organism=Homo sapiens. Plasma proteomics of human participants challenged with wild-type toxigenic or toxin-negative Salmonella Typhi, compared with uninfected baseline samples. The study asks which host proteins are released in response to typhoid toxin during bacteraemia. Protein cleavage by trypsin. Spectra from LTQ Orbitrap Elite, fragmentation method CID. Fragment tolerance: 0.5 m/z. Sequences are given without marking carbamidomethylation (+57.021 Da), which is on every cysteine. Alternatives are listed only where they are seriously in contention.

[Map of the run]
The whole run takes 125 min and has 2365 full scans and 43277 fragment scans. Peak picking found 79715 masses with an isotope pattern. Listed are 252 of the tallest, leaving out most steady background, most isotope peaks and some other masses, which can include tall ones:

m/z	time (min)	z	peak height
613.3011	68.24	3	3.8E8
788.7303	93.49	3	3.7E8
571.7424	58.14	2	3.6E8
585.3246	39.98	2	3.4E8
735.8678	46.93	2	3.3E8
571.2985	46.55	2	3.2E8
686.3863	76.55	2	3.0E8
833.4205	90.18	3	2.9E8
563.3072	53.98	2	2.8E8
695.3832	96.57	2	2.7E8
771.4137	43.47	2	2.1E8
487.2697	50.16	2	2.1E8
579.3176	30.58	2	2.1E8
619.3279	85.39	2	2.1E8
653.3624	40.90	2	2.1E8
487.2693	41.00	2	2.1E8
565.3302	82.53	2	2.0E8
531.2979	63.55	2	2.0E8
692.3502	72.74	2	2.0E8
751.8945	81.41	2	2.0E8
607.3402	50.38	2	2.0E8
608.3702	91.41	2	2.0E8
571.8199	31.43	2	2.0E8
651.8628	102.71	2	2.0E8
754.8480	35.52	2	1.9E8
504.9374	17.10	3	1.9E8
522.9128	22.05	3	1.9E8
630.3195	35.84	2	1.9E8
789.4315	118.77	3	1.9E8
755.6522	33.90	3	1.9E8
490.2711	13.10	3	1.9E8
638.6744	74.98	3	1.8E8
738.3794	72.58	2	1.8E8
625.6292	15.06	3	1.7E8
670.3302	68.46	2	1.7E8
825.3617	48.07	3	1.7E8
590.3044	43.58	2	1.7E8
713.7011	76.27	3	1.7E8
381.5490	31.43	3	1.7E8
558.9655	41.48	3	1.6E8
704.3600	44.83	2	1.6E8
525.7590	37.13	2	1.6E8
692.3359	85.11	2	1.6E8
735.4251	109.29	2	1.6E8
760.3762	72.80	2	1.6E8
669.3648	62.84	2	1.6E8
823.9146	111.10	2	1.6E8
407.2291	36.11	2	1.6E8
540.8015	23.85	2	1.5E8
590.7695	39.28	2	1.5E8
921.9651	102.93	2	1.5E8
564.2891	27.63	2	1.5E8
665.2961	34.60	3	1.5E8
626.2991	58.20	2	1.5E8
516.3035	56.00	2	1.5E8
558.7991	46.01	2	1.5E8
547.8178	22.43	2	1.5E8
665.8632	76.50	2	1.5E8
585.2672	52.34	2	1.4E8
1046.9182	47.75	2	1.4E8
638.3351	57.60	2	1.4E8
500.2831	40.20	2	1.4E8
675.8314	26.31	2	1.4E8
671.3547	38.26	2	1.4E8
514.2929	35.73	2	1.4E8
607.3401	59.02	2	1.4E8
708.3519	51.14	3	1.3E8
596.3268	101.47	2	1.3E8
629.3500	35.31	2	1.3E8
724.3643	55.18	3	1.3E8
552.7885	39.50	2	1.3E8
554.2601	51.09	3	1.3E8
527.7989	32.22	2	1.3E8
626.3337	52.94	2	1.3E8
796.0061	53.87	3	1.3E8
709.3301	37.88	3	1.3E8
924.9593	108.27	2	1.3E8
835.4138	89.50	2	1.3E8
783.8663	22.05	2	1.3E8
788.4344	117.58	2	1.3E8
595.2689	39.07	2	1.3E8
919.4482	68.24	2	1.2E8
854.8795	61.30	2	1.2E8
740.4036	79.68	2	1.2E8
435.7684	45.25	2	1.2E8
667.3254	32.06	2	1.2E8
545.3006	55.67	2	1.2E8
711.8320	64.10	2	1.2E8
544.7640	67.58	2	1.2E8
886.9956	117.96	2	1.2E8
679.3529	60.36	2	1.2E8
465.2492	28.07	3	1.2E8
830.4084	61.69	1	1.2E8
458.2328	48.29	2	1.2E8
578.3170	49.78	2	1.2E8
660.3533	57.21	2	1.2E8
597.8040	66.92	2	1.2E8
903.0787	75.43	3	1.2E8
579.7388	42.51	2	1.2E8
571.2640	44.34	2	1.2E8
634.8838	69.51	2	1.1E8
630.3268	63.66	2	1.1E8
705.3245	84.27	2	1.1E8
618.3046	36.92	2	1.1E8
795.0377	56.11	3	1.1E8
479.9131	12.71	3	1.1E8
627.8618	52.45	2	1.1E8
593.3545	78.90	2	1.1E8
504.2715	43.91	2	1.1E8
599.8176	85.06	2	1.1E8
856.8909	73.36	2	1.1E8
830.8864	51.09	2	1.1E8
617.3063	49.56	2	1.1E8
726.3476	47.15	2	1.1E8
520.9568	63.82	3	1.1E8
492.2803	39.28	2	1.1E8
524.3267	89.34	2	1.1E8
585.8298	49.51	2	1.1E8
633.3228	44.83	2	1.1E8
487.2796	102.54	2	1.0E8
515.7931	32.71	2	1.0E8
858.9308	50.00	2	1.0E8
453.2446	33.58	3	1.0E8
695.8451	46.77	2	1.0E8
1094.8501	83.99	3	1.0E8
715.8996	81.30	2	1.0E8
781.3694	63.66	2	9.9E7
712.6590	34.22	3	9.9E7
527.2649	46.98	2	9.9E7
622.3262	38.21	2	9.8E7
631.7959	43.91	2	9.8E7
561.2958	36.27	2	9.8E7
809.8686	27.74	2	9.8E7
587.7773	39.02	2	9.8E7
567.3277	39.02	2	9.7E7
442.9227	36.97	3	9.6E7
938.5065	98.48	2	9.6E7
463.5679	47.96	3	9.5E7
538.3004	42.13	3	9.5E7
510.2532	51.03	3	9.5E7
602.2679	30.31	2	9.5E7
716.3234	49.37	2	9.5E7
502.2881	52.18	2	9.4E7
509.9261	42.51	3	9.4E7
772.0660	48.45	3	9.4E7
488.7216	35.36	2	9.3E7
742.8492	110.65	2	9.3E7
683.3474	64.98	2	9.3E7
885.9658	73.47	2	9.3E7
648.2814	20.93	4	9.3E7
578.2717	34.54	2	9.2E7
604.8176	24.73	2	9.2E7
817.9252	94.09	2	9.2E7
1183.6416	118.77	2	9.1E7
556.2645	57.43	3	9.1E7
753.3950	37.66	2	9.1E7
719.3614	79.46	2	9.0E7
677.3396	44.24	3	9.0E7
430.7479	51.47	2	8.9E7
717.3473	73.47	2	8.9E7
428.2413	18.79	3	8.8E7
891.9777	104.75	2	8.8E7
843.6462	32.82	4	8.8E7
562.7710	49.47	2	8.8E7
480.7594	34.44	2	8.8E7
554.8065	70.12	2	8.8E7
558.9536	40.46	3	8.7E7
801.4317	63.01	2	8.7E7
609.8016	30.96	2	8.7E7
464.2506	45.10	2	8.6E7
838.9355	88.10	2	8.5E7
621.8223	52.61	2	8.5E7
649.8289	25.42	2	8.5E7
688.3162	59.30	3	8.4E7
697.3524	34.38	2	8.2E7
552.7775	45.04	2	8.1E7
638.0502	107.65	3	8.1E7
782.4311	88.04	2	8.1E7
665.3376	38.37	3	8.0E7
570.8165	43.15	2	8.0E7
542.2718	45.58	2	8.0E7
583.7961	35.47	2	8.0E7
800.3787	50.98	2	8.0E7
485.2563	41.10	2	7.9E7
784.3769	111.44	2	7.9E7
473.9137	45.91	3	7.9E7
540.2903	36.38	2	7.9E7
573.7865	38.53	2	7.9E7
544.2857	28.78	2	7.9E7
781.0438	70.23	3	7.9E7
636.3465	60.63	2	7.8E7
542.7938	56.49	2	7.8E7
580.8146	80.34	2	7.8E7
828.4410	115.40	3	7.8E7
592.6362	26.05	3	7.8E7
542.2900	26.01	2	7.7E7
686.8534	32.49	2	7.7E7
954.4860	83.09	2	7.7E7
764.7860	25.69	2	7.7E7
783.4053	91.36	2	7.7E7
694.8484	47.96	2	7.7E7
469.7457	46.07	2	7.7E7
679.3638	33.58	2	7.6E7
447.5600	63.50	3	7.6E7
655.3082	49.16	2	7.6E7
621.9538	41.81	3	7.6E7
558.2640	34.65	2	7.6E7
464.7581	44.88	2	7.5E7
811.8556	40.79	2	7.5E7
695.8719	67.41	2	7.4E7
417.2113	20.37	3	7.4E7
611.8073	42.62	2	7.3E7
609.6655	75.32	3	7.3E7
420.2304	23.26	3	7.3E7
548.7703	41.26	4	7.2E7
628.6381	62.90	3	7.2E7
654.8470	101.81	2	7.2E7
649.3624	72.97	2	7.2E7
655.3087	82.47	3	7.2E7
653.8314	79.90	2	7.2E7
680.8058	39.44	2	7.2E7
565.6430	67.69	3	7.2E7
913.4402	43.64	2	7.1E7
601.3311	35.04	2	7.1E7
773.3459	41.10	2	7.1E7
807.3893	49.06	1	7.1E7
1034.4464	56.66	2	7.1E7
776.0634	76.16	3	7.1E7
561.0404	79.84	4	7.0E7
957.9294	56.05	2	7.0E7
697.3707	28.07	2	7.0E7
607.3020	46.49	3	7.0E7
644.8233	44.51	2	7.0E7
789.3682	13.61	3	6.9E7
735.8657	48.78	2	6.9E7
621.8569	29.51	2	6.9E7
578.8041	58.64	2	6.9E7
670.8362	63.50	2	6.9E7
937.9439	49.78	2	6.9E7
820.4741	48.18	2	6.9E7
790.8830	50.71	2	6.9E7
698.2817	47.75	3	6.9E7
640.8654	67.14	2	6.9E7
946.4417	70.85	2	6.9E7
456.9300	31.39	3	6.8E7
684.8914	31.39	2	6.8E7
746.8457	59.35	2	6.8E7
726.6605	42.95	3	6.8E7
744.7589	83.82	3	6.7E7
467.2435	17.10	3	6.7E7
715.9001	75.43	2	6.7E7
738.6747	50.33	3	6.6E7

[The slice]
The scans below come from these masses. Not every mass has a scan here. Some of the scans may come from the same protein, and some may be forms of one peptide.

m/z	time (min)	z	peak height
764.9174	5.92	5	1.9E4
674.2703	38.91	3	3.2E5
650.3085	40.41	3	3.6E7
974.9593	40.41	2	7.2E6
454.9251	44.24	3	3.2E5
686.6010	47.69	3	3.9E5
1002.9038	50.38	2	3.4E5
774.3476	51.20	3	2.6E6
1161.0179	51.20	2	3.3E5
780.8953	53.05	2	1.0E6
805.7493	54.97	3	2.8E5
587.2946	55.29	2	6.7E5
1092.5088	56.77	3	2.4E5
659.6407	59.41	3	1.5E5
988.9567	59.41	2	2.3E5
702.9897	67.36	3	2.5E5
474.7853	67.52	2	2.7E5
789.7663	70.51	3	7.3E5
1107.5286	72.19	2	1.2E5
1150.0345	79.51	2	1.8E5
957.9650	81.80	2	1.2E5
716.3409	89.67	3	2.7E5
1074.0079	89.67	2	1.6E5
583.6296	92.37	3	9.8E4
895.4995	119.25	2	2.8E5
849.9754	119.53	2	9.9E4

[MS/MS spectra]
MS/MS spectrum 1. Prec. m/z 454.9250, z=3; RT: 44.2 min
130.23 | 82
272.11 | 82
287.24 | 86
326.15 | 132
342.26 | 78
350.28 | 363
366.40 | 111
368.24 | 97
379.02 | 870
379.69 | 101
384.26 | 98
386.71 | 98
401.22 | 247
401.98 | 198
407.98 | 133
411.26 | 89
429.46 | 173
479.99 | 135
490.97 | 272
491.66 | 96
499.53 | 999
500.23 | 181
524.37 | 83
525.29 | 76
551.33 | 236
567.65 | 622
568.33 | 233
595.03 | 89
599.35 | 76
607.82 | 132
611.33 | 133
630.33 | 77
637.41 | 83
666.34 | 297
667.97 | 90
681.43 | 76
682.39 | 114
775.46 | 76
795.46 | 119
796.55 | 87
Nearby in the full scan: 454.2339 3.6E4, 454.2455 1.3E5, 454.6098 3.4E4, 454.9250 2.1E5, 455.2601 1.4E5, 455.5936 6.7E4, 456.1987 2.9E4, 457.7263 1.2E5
Proposed peptide: [Formyl]-LSHNAIASLRPR
ID confidence: 85%
Next best: none found
Protein: Insulin-like growth factor-binding protein complex acid labile subunit (IGFALS, P35858)
Labelled peaks: 272.11 [y2], 350.28 [y6 2+], 499.53 [y9 2+], 567.65 [y10 2+], 379.02 [y10 3+], 366.40 [b3], 551.33 [b5], 368.24 [b7 2+], 595.03 [b11 2+], 411.26 [y3-NH3], 524.37 [y4-NH3], 681.43 [y6-H2O], 611.33 [y11 2+ or y5-NH3]

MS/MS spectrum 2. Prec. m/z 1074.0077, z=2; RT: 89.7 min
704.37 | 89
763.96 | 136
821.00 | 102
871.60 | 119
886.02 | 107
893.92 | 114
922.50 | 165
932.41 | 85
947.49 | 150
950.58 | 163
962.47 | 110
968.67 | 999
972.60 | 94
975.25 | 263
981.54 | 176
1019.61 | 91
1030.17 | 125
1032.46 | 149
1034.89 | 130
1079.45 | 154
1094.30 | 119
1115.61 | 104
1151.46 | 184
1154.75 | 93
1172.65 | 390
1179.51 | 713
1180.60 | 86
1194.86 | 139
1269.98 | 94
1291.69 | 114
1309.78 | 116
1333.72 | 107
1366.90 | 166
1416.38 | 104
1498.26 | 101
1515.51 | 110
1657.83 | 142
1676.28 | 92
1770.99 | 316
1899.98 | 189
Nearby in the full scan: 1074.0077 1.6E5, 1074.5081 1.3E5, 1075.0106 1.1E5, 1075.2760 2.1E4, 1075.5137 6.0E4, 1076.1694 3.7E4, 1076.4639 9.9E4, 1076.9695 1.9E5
Proposed peptide: [Formyl]-QFGPYCGHGFPGPLNIETK
ID confidence: 90%
Next best: none found
Protein: Complement C1s subcomponent (C1S, P09871)
Labelled peaks: 871.60 [y8], 968.67 [y9], 1115.61 [y10], 1172.65 [y11], 1309.78 [y12], 1366.90 [y13], 922.50 [y17 2+], 1032.46 [b9], 1179.51 [b10], 1333.72 [b12], 1657.83 [b15], 1770.99 [b16], 886.02 [b16 2+], 1899.98 [b17], 1154.75 [y11-H2O], 1291.69 [y12-H2O], 947.49 [a8], 950.58 [y9-H2O or b17 2+], 1180.60 [b10 isotope]

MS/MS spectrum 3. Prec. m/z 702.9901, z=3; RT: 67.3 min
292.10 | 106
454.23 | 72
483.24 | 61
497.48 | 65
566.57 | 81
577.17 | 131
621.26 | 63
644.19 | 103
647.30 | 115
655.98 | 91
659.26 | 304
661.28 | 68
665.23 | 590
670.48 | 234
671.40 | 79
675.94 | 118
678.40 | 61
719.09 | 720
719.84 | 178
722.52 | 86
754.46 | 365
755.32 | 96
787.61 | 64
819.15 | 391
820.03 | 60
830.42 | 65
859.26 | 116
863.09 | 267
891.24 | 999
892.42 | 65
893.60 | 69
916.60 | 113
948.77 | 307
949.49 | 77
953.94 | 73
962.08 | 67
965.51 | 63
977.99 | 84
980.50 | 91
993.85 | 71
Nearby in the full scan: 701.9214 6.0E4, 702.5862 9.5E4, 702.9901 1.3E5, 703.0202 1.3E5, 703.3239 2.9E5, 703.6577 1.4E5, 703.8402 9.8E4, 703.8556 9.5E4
Proposed peptide: NPDGSEAPWCFTLRPGM[Oxidation]R
ID confidence: 98%
Next best: none found
Protein: Hepatocyte growth factor-like protein (MST1, P26927)
Labelled peaks: 577.17 [y9 2+], 670.48 [y10 2+], 719.09 [y11 2+], 754.46 [y12 2+], 819.15 [y13 2+], 891.24 [y15 2+], 948.77 [y16 2+], 665.23 [y17 3+], 893.60 [b16 2+], 661.28 [y10-H2O 2+], 454.23 [b5-NH3]

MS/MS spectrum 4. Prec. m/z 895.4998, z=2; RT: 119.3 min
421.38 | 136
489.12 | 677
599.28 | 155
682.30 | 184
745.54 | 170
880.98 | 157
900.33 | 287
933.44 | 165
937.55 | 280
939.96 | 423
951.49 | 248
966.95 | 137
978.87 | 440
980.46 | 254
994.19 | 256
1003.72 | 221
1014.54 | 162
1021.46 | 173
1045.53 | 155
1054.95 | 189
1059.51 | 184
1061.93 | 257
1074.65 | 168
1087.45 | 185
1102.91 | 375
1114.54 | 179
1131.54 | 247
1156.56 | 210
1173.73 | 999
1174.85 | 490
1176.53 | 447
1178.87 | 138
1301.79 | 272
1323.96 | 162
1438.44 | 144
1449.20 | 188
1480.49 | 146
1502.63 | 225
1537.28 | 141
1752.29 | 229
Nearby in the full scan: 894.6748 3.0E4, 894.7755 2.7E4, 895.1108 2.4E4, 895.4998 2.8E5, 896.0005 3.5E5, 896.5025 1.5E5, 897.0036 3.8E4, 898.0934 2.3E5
Proposed peptide: [Formyl]-LAYLQPALFSGLAELR
ID confidence: 35%
Next best: none found
Protein: Insulin-like growth factor-binding protein complex acid labile subunit (IGFALS, P35858), if the peptide is right
Labelled peaks: 745.54 [y7], 1173.73 [y11], 1301.79 [y12], 489.12 [b4], 1045.53 [b9], 1502.63 [b14], 1059.51 [y10-NH3], 1156.56 [y11-NH3], 599.28 [b5-H2O], 1114.54 [b10-H2O], 1174.85 [y11 isotope]

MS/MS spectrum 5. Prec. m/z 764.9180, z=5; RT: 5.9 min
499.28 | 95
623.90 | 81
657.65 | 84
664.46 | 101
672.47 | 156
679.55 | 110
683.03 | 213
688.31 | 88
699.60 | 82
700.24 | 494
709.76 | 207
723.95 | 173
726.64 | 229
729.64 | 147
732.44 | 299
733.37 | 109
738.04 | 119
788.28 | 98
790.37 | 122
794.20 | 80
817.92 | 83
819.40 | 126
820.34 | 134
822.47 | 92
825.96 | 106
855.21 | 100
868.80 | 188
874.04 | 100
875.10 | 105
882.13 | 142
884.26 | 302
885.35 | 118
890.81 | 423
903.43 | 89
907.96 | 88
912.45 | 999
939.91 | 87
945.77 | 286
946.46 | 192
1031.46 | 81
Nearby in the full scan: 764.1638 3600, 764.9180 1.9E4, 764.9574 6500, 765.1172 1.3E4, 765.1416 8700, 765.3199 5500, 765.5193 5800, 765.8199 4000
Proposed peptide: unassigned

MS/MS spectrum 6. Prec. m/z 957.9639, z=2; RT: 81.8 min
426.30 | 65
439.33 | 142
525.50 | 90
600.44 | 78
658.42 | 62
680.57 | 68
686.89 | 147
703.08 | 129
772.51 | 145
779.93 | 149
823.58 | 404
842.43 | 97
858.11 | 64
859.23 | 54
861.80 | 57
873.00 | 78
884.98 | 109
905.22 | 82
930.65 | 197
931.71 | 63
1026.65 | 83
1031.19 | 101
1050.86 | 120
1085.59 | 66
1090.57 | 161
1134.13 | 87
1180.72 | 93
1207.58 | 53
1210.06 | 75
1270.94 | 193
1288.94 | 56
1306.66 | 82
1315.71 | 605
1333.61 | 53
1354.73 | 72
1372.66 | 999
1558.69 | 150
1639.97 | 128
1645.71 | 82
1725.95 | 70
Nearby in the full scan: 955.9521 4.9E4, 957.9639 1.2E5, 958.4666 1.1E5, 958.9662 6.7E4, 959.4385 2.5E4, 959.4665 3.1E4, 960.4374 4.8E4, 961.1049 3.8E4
Proposed peptide: GLVSWGPQCGTYGLYTR
ID confidence: 99%
Next best: none found
Protein: Complement C1s subcomponent (C1S, P09871)
Labelled peaks: 439.33 [y3], 772.51 [y6], 930.65 [y8], 1090.57 [y9], 1315.71 [y11], 658.42 [y11 2+], 1372.66 [y12], 686.89 [y12 2+], 1558.69 [y13], 779.93 [y13 2+], 1645.71 [y14], 823.58 [y14 2+], 873.00 [y15 2+], 600.44 [b6], 1306.66 [b12], 1639.97 [b15], 1354.73 [y12-H2O], 525.50 [b5-H2O], 931.71 [y8 isotope]

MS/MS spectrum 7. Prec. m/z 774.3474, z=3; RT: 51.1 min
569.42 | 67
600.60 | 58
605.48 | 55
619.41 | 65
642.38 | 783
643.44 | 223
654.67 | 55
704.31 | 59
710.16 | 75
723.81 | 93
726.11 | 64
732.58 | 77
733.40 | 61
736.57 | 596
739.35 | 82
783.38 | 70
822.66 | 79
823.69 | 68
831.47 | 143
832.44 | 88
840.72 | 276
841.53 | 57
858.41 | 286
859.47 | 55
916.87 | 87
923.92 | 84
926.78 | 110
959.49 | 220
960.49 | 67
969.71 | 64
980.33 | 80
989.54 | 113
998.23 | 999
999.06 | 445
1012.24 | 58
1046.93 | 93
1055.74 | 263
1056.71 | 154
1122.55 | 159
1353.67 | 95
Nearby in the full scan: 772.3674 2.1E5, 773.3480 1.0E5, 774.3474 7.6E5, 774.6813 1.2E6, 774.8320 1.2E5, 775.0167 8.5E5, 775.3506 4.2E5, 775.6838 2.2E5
Proposed peptide: NPDGSERPWCYTTDPQIER
ID confidence: 99%
Next best: none found
Protein: Hepatocyte growth factor-like protein (MST1, P26927) (or a close relative)
Labelled peaks: 642.38 [y5], 858.41 [y7], 959.49 [y8], 1122.55 [y9], 969.71 [y15 2+], 998.23 [y16 2+], 1055.74 [y17 2+], 704.31 [y17 3+], 736.57 [y18 3+], 600.60 [b10 2+], 732.58 [b12 2+], 840.72 [b14 2+], 916.87 [y14-H2O 2+], 831.47 [b14-H2O 2+], 739.35 [b7-NH3 or y6-H2O], 1046.93 [y17-NH3 2+ or y17-H2O 2+], 643.44 [y5 isotope], 859.47 [y7 isotope], 960.49 [y8 isotope]

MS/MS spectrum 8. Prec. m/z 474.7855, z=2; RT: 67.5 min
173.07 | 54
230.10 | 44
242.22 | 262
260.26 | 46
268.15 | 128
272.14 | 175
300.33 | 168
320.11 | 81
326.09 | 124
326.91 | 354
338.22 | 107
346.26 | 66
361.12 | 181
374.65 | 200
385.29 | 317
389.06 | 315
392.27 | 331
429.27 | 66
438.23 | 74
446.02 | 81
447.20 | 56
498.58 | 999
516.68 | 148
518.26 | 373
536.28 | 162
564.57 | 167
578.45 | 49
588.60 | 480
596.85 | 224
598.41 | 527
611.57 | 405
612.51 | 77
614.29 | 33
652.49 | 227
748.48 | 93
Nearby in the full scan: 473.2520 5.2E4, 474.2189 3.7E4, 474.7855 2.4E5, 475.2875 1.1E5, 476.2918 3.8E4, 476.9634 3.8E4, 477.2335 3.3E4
Proposed peptide: AEHLLIPR
ID confidence: 99%
Next best: none found
Protein: Vitamin K-dependent protein Z (PROZ, P22891)
Labelled peaks: 272.14 [y2], 385.29 [y3], 498.58 [y4], 611.57 [y5], 748.48 [y6], 338.22 [b3], 564.57 [b5], 320.11 [b3-H2O], 173.07 [a2], 612.51 [y5 isotope]

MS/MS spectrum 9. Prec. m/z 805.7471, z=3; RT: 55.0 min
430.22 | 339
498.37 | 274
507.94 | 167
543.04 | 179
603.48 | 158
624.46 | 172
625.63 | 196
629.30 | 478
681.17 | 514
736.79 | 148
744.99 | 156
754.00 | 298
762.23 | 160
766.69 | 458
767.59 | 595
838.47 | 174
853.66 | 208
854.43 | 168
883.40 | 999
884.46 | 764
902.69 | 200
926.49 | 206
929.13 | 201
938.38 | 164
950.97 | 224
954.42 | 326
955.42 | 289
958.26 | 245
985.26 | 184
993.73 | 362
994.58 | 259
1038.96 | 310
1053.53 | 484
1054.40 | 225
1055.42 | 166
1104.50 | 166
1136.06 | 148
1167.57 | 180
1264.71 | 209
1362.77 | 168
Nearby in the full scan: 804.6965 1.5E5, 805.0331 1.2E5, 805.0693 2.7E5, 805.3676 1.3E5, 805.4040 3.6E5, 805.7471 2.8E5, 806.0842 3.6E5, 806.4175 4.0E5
Proposed peptide: unidentified

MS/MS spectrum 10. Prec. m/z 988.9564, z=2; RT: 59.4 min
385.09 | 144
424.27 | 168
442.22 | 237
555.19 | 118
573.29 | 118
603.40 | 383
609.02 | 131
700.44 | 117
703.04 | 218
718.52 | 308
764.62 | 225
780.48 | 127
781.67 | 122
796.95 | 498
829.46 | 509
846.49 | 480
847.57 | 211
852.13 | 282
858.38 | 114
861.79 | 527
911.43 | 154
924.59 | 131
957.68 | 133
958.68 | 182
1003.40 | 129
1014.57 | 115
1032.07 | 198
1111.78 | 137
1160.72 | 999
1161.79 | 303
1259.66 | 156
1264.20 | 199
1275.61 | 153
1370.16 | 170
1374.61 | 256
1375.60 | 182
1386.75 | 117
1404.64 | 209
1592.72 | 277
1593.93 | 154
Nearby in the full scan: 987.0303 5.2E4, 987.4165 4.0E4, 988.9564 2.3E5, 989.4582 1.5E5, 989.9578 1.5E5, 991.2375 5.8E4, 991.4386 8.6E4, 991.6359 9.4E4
Proposed peptide: [Formyl]-QVEGMEDWKQDSQLQK
ID confidence: 85%
Next best: none found
Protein: Zinc-alpha-2-glycoprotein (AZGP1, P25311)
Labelled peaks: 603.40 [y5], 718.52 [y6], 846.49 [y7], 1160.72 [y9], 1275.61 [y10], 1404.64 [y11], 703.04 [y11 2+], 1592.72 [y13], 796.95 [y13 2+], 861.79 [y14 2+], 385.09 [b3], 442.22 [b4], 573.29 [b5], 1003.40 [b8], 1259.66 [b10], 1374.61 [b11], 852.13 [b14 2+], 700.44 [y6-H2O], 829.46 [y7-NH3], 1386.75 [y11-H2O], 424.27 [b4-H2O], 555.19 [b5-H2O], 847.57 [y7 isotope], 1161.79 [y9 isotope], 1375.60 [b11 isotope]

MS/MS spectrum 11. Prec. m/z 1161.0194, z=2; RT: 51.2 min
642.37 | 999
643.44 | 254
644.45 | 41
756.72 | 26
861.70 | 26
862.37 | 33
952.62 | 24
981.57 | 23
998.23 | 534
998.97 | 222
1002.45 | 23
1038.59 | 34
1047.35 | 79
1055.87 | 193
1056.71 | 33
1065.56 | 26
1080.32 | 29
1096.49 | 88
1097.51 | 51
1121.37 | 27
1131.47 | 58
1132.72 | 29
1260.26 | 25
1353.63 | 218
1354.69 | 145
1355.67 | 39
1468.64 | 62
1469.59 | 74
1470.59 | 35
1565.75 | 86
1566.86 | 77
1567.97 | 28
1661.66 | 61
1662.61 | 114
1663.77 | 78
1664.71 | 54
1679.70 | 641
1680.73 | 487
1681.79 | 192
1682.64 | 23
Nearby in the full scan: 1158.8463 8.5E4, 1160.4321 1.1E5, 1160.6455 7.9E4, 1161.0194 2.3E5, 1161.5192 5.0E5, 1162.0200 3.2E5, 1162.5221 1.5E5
Same neutral mass as scan 7, in a different charge state and at about the same time. Shared peaks include that scan's y5, y16 2+ and y17 2+.
Proposed peptide: NPDGSERPWCYTTDPQIER
ID confidence: 90%
Next best: none found
Protein: Hepatocyte growth factor-like protein (MST1, P26927) (or a close relative)
Labelled peaks: 642.37 [y5], 1468.64 [y11], 1565.75 [y12], 861.70 [y13 2+], 998.23 [y16 2+], 1055.87 [y17 2+], 1679.70 [b14], 1661.66 [b14-H2O], 1662.61 [b14-NH3], 643.44 [y5 isotope], 1566.86 [y12 isotope], 1663.77 [b14-NH3 isotope], 1680.73 [b14 isotope]

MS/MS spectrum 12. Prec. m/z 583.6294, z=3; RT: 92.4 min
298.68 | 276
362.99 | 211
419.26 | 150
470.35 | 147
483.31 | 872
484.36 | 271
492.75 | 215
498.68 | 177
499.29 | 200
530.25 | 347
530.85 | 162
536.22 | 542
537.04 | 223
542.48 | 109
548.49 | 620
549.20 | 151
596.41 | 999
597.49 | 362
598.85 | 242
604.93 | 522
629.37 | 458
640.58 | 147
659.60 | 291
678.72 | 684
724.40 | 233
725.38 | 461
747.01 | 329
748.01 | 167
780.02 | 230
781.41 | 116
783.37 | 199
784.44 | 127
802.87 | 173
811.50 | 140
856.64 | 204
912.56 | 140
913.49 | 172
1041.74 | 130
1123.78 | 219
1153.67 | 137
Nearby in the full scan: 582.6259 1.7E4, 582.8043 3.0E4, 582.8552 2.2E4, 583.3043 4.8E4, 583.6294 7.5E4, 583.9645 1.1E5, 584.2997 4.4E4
Proposed peptide: [Formyl]-DLHFLEELQLGHNR
ID confidence: 75%
Next best: none found
Protein: Insulin-like growth factor-binding protein complex acid labile subunit (IGFALS, P35858), if the peptide is right
Labelled peaks: 483.31 [y4], 596.41 [y5], 298.68 [y5 2+], 724.40 [y6], 362.99 [y6 2+], 419.26 [y7 2+], 548.49 [y9 2+], 604.93 [y10 2+], 678.72 [y11 2+], 747.01 [y12 2+], 498.68 [y12 3+], 536.22 [y13 3+], 783.37 [b6], 912.56 [b7], 1153.67 [b9], 484.36 [y4 isotope], 597.49 [y5 isotope], 784.44 [b6 isotope]

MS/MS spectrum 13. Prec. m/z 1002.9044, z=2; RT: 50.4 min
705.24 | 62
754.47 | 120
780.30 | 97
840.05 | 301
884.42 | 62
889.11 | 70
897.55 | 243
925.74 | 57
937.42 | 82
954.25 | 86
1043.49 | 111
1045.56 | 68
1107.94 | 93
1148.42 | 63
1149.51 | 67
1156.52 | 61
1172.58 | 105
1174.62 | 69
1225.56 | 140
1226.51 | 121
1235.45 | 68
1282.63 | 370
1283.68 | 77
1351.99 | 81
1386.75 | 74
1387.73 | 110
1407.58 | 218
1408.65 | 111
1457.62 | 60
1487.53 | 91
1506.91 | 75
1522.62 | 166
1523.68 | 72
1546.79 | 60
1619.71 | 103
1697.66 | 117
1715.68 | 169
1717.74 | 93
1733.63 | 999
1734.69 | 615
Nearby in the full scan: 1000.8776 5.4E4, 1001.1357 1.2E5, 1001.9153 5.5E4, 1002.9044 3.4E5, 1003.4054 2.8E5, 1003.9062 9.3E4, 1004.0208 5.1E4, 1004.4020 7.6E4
Proposed peptide: NPDGDSHGPWCYTMDPR
ID confidence: 99%
Next best: none found
Protein: Hepatocyte growth factor-like protein (MST1, P26927)
Labelled peaks: 1225.56 [y9], 1282.63 [y10], 840.05 [y14 2+], 897.55 [y15 2+], 780.30 [b8], 1487.53 [b13], 1733.63 [b15], 705.24 [b7-H2O], 1045.56 [b10-H2O], 1715.68 [b15-H2O], 1226.51 [y9 isotope], 1283.68 [y10 isotope], 1734.69 [b15 isotope]

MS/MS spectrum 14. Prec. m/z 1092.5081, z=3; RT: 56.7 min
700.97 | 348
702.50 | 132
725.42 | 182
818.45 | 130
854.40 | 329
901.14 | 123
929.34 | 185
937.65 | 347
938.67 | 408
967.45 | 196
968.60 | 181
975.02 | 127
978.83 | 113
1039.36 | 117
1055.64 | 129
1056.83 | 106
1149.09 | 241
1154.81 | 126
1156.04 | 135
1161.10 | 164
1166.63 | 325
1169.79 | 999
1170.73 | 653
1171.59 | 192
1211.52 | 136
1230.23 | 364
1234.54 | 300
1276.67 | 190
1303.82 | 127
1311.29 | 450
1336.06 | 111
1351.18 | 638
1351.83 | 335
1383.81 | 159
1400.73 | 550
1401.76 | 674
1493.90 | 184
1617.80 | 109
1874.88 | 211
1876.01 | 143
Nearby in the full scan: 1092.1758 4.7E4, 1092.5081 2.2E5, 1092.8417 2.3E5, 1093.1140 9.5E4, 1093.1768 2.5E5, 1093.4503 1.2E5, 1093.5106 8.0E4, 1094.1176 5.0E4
Proposed peptide: WSAETPHKPQ[Deamidated]FTFTSEPHAQLEENFCR
ID confidence: 70%
Next best: WSAETPHKPQFTFTSEPHAQLEENFCR isolated at M+1 (10%)
The extra dalton could be deamidation or an isotope peak.
Protein: Hepatocyte growth factor-like protein (MST1, P26927), if the peptide is right
Labelled peaks, taking the likeliest candidate: 725.42 [y5], 854.40 [y6], 967.45 [y7], 1166.63 [y9], 1303.82 [y10], 1400.73 [y11], 700.97 [y11 2+], 1169.79 [y19 2+], 1234.54 [y20 2+], 1351.18 [y22 2+], 901.14 [y22 3+], 1401.76 [y23 2+], 937.65 [b8], 938.67 [b16 2+], 1055.64 [b18 2+], 1211.52 [b21 2+], 1161.10 [y19-H2O 2+], 1383.81 [a12 or y11-NH3]

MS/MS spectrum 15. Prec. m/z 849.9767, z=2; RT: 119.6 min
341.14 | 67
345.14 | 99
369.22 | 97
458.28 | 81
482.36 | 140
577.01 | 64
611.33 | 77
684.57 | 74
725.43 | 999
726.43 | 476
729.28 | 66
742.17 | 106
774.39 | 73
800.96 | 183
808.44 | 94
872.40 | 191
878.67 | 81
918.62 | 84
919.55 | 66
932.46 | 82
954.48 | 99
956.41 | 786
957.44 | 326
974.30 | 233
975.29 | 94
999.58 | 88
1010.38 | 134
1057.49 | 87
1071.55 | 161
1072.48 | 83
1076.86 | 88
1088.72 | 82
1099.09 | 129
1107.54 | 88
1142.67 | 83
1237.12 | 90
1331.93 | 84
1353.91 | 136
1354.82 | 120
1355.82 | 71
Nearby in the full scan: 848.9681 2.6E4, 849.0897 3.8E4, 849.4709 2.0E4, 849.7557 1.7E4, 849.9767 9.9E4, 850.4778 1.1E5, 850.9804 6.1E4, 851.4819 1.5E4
Proposed peptide: [Formyl]-VAGLLEDTFPGLLGLR
ID confidence: 90%
Next best: none found
Protein: Insulin-like growth factor-binding protein complex acid labile subunit (IGFALS, P35858)
Labelled peaks: 345.14 [y3], 458.28 [y4], 725.43 [y7], 872.40 [y8], 1088.72 [y10], 369.22 [b4], 482.36 [b5], 974.30 [b9], 1071.55 [b10], 742.17 [y14-H2O 2+], 956.41 [b9-H2O], 341.14 [a4], 957.44 [b9-H2O isotope], 975.29 [b9 isotope], 1072.48 [b10 isotope]

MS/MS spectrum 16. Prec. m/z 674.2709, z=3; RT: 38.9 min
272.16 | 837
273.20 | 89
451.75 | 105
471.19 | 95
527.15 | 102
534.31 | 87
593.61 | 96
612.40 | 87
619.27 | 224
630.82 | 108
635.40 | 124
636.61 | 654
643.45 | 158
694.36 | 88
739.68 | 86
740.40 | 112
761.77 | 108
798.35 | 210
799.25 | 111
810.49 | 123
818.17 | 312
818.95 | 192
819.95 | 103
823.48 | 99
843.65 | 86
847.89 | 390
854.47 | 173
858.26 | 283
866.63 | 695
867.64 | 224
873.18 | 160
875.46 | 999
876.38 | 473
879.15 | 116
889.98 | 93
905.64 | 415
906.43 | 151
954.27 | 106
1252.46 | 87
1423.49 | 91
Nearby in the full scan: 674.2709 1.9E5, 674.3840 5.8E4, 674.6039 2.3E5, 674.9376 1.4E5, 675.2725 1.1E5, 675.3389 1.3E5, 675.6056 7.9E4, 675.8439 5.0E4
Proposed peptide: NPDGDSHGPWCYTM[Oxidation]DPR
ID confidence: 99%
Next best: none found
Protein: Hepatocyte growth factor-like protein (MST1, P26927)
Labelled peaks: 272.16 [y2], 534.31 [y4], 635.40 [y5], 798.35 [y6], 761.77 [y12 2+], 847.89 [y14 2+], 905.64 [y15 2+], 954.27 [y16 2+], 636.61 [y16 3+], 818.17 [b14 2+], 875.46 [b15 2+], 810.49 [y13-H2O 2+], 866.63 [b15-H2O 2+], 471.19 [a5], 612.40 [b11 2+ or y9-H2O 2+], 799.25 [y6 isotope]

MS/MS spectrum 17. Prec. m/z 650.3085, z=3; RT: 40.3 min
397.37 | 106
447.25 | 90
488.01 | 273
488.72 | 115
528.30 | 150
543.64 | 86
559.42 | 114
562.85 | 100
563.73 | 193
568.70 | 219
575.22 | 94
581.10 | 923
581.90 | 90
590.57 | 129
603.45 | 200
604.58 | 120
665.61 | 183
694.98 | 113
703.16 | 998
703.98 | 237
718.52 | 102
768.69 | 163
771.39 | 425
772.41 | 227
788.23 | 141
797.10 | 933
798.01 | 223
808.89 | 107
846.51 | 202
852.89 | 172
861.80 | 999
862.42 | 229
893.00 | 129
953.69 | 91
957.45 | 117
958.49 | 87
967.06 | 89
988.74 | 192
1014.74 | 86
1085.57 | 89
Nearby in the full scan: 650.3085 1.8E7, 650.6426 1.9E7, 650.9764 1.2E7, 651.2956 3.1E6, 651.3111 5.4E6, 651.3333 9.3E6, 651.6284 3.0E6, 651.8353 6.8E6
Relative to scan 10, the neutral mass is about 27.99 Da lighter. Recurring here: scan 10's y5, y6, y7, y11 2+, y13 2+ and y14 2+.
Proposed peptide: QVEGMEDWKQDSQLQK
ID confidence: 99%
Next best: none found
Protein: Zinc-alpha-2-glycoprotein (AZGP1, P25311)
Labelled peaks: 603.45 [y5], 718.52 [y6], 846.51 [y7], 488.01 [y8 2+], 581.10 [y9 2+], 703.16 [y11 2+], 768.69 [y12 2+], 797.10 [y13 2+], 861.80 [y14 2+], 528.30 [b5-NH3], 771.39 [b7-H2O], 893.00 [b15-H2O 2+], 957.45 [b8-H2O or y8-NH3], 772.41 [b7-H2O isotope]

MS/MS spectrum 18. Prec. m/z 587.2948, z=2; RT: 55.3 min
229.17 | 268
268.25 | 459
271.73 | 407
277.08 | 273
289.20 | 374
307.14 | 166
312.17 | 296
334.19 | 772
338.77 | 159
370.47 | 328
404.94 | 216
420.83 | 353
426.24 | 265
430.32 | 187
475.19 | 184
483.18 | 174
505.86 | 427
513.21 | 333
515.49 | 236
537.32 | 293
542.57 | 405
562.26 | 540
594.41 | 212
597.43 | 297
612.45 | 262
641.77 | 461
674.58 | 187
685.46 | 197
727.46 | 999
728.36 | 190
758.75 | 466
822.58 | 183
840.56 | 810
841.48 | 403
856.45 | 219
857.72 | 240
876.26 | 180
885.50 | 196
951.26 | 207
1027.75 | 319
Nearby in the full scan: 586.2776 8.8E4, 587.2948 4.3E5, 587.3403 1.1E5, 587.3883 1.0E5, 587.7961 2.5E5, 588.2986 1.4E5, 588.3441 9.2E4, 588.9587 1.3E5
Proposed peptide: FWLDVSHNR
ID confidence: 99%
Next best: none found
Protein: Insulin-like growth factor-binding protein complex acid labile subunit (IGFALS, P35858)
Labelled peaks: 289.20 [y2], 426.24 [y3], 513.21 [y4], 612.45 [y5], 727.46 [y6], 840.56 [y7], 420.83 [y7 2+], 334.19 [b2], 562.26 [b4], 885.50 [b7], 594.41 [y5-H2O], 728.36 [y6 isotope], 841.48 [y7 isotope]

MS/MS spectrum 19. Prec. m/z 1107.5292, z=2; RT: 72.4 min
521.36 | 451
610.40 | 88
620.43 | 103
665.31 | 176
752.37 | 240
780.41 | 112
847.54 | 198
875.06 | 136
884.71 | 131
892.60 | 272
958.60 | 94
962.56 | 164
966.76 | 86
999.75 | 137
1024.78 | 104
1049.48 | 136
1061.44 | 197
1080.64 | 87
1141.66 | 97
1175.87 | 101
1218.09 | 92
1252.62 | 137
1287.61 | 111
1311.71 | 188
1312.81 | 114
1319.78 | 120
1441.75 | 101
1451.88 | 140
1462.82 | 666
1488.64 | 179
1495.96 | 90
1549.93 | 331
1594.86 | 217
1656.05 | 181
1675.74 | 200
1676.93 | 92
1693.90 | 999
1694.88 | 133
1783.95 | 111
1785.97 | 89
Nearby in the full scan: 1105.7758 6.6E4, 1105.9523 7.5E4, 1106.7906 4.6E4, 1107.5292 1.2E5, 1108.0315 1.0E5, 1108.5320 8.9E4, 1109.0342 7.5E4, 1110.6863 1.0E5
Proposed peptide: [Formyl]-SSNNPHSPIVEEFQVPYNK
ID confidence: 70%
Next best: SS[Formyl]NNPHSPIVEEFQVPYNK (10%); S[Formyl]SNNPHSPIVEEFQVPYNK (10%)
These differ only in where the modification sits.
Protein: Complement C1s subcomponent (C1S, P09871)
Labelled peaks, taking the likeliest candidate: 521.36 [y4], 620.43 [y5], 1024.78 [y8], 1252.62 [y10], 1462.82 [y12], 1549.93 [y13], 1783.95 [y15], 892.60 [y15 2+], 665.31 [b6], 752.37 [b7], 962.56 [b9], 1061.44 [b10], 1319.78 [b12], 1594.86 [b14], 1693.90 [b15], 847.54 [b15 2+], 1675.74 [b15-H2O], 1694.88 [b15 isotope]

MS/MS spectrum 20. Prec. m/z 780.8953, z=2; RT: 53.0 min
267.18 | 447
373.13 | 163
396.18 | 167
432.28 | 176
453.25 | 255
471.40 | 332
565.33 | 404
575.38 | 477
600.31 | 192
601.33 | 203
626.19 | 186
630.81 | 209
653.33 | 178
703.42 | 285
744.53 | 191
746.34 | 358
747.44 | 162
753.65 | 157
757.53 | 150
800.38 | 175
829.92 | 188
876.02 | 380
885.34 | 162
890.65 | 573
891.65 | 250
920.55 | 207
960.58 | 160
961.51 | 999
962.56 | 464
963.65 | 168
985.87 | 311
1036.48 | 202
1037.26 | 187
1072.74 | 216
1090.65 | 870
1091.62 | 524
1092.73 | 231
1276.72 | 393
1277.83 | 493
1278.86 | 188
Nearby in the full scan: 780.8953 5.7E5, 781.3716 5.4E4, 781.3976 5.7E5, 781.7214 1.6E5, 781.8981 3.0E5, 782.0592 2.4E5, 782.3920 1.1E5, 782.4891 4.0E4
Proposed peptide: [Formyl]-QKWEAEPVYVQR
ID confidence: 90%
Next best: none found
Protein: Zinc-alpha-2-glycoprotein (AZGP1, P25311)
Labelled peaks: 565.33 [y4], 890.65 [y7], 961.51 [y8], 1090.65 [y9], 1276.72 [y10], 471.40 [b3], 600.31 [b4], 800.38 [b6], 744.53 [y6-NH3], 267.18 [b2-H2O], 453.25 [b3-H2O], 653.33 [b5-H2O], 891.65 [y7 isotope], 962.56 [y8 isotope], 1091.62 [y9 isotope]

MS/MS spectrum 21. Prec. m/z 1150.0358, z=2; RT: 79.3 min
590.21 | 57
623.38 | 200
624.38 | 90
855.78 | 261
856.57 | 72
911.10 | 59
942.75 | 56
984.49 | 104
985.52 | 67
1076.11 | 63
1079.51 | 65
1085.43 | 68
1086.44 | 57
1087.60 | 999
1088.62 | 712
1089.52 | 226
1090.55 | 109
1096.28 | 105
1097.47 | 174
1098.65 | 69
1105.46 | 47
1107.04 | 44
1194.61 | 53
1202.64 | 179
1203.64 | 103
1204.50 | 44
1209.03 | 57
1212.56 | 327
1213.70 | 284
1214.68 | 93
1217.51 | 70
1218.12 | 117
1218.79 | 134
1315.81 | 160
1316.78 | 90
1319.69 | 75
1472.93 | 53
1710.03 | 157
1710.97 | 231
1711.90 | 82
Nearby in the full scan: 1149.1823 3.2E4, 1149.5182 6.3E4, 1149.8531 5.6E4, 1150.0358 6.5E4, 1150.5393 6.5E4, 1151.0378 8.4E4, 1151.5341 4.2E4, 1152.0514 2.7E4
Proposed peptide: CADDQPPSILDPPDQVQFEK
ID confidence: 60%
Next best: none found
Protein: Hepatocyte growth factor-like protein (MST1, P26927), if the peptide is right
Labelled peaks: 1087.60 [y9], 1202.64 [y10], 1315.81 [y11], 1710.03 [y15], 855.78 [y15 2+], 590.21 [b5], 984.49 [b9], 1097.47 [b10], 1212.56 [b11], 1079.51 [b10-H2O], 1194.61 [b11-H2O], 985.52 [b9 isotope], 1088.62 [y9 isotope], 1098.65 [b10 isotope], 1203.64 [y10 isotope], 1213.70 [b11 isotope], 1316.78 [y11 isotope]

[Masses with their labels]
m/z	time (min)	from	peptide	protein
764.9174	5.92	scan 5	unlabelled	-
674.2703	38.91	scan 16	NPDGDSHGPWCYTM[Oxidation]DPR	MST1
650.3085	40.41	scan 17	QVEGMEDWKQDSQLQK	AZGP1
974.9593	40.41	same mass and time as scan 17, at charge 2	QVEGMEDWKQDSQLQK	AZGP1
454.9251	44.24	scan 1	[Formyl]-LSHNAIASLRPR	IGFALS
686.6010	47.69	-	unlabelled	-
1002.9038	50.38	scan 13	NPDGDSHGPWCYTMDPR	MST1
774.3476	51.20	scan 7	NPDGSERPWCYTTDPQIER	MST1 (or a close relative)
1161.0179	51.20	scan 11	NPDGSERPWCYTTDPQIER	MST1 (or a close relative)
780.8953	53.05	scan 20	[Formyl]-QKWEAEPVYVQR	AZGP1
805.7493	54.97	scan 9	unlabelled	-
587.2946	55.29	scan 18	FWLDVSHNR	IGFALS
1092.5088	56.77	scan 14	WSAETPHKPQ[Deamidated]FTFTSEPHAQLEENFCR (uncertain)	MST1, if the peptide is right
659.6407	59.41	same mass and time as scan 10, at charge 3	[Formyl]-QVEGMEDWKQDSQLQK	AZGP1
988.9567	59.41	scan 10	[Formyl]-QVEGMEDWKQDSQLQK	AZGP1
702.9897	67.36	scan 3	NPDGSEAPWCFTLRPGM[Oxidation]R	MST1
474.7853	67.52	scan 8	AEHLLIPR	PROZ
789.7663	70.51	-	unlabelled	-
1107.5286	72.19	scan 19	[Formyl]-SSNNPHSPIVEEFQVPYNK (site uncertain)	C1S
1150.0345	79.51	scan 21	CADDQPPSILDPPDQVQFEK (uncertain)	MST1, if the peptide is right
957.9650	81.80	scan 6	GLVSWGPQCGTYGLYTR	C1S
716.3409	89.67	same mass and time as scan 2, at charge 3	[Formyl]-QFGPYCGHGFPGPLNIETK	C1S
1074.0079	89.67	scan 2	[Formyl]-QFGPYCGHGFPGPLNIETK	C1S
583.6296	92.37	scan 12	[Formyl]-DLHFLEELQLGHNR (uncertain)	IGFALS, if the peptide is right
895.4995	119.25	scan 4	[Formyl]-LAYLQPALFSGLAELR (only a guess)	IGFALS, if the peptide is right
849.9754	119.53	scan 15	[Formyl]-VAGLLEDTFPGLLGLR	IGFALS

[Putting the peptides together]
- Scans 1, 15 and 18: 3 peptides of Insulin-like growth factor-binding protein complex acid labile subunit (IGFALS, P35858). These scans cover residues 278-293, 297-308 and 485-493 of its 605 residues. Scans 4 and 12 may belong here too.
- Scans 2, 6 and 19: 3 peptides of Complement C1s subcomponent (C1S, P09871). These scans cover residues 87-105, 246-264 and 651-667 of its 688 residues.
- Scans 3, 7, 11, 13 and 16: 3 peptides of Hepatocyte growth factor-like protein (MST1, P26927). These scans cover residues 242-260, 334-351 and 421-437 of its 711 residues. 1 of the peptides could also come from a close relative. Scans 14 and 21 may belong here too.
- Scans 10, 17 and 20: 2 peptides of Zinc-alpha-2-glycoprotein (AZGP1, P25311). These scans cover residues 76-91 and 166-177 of its 298 residues.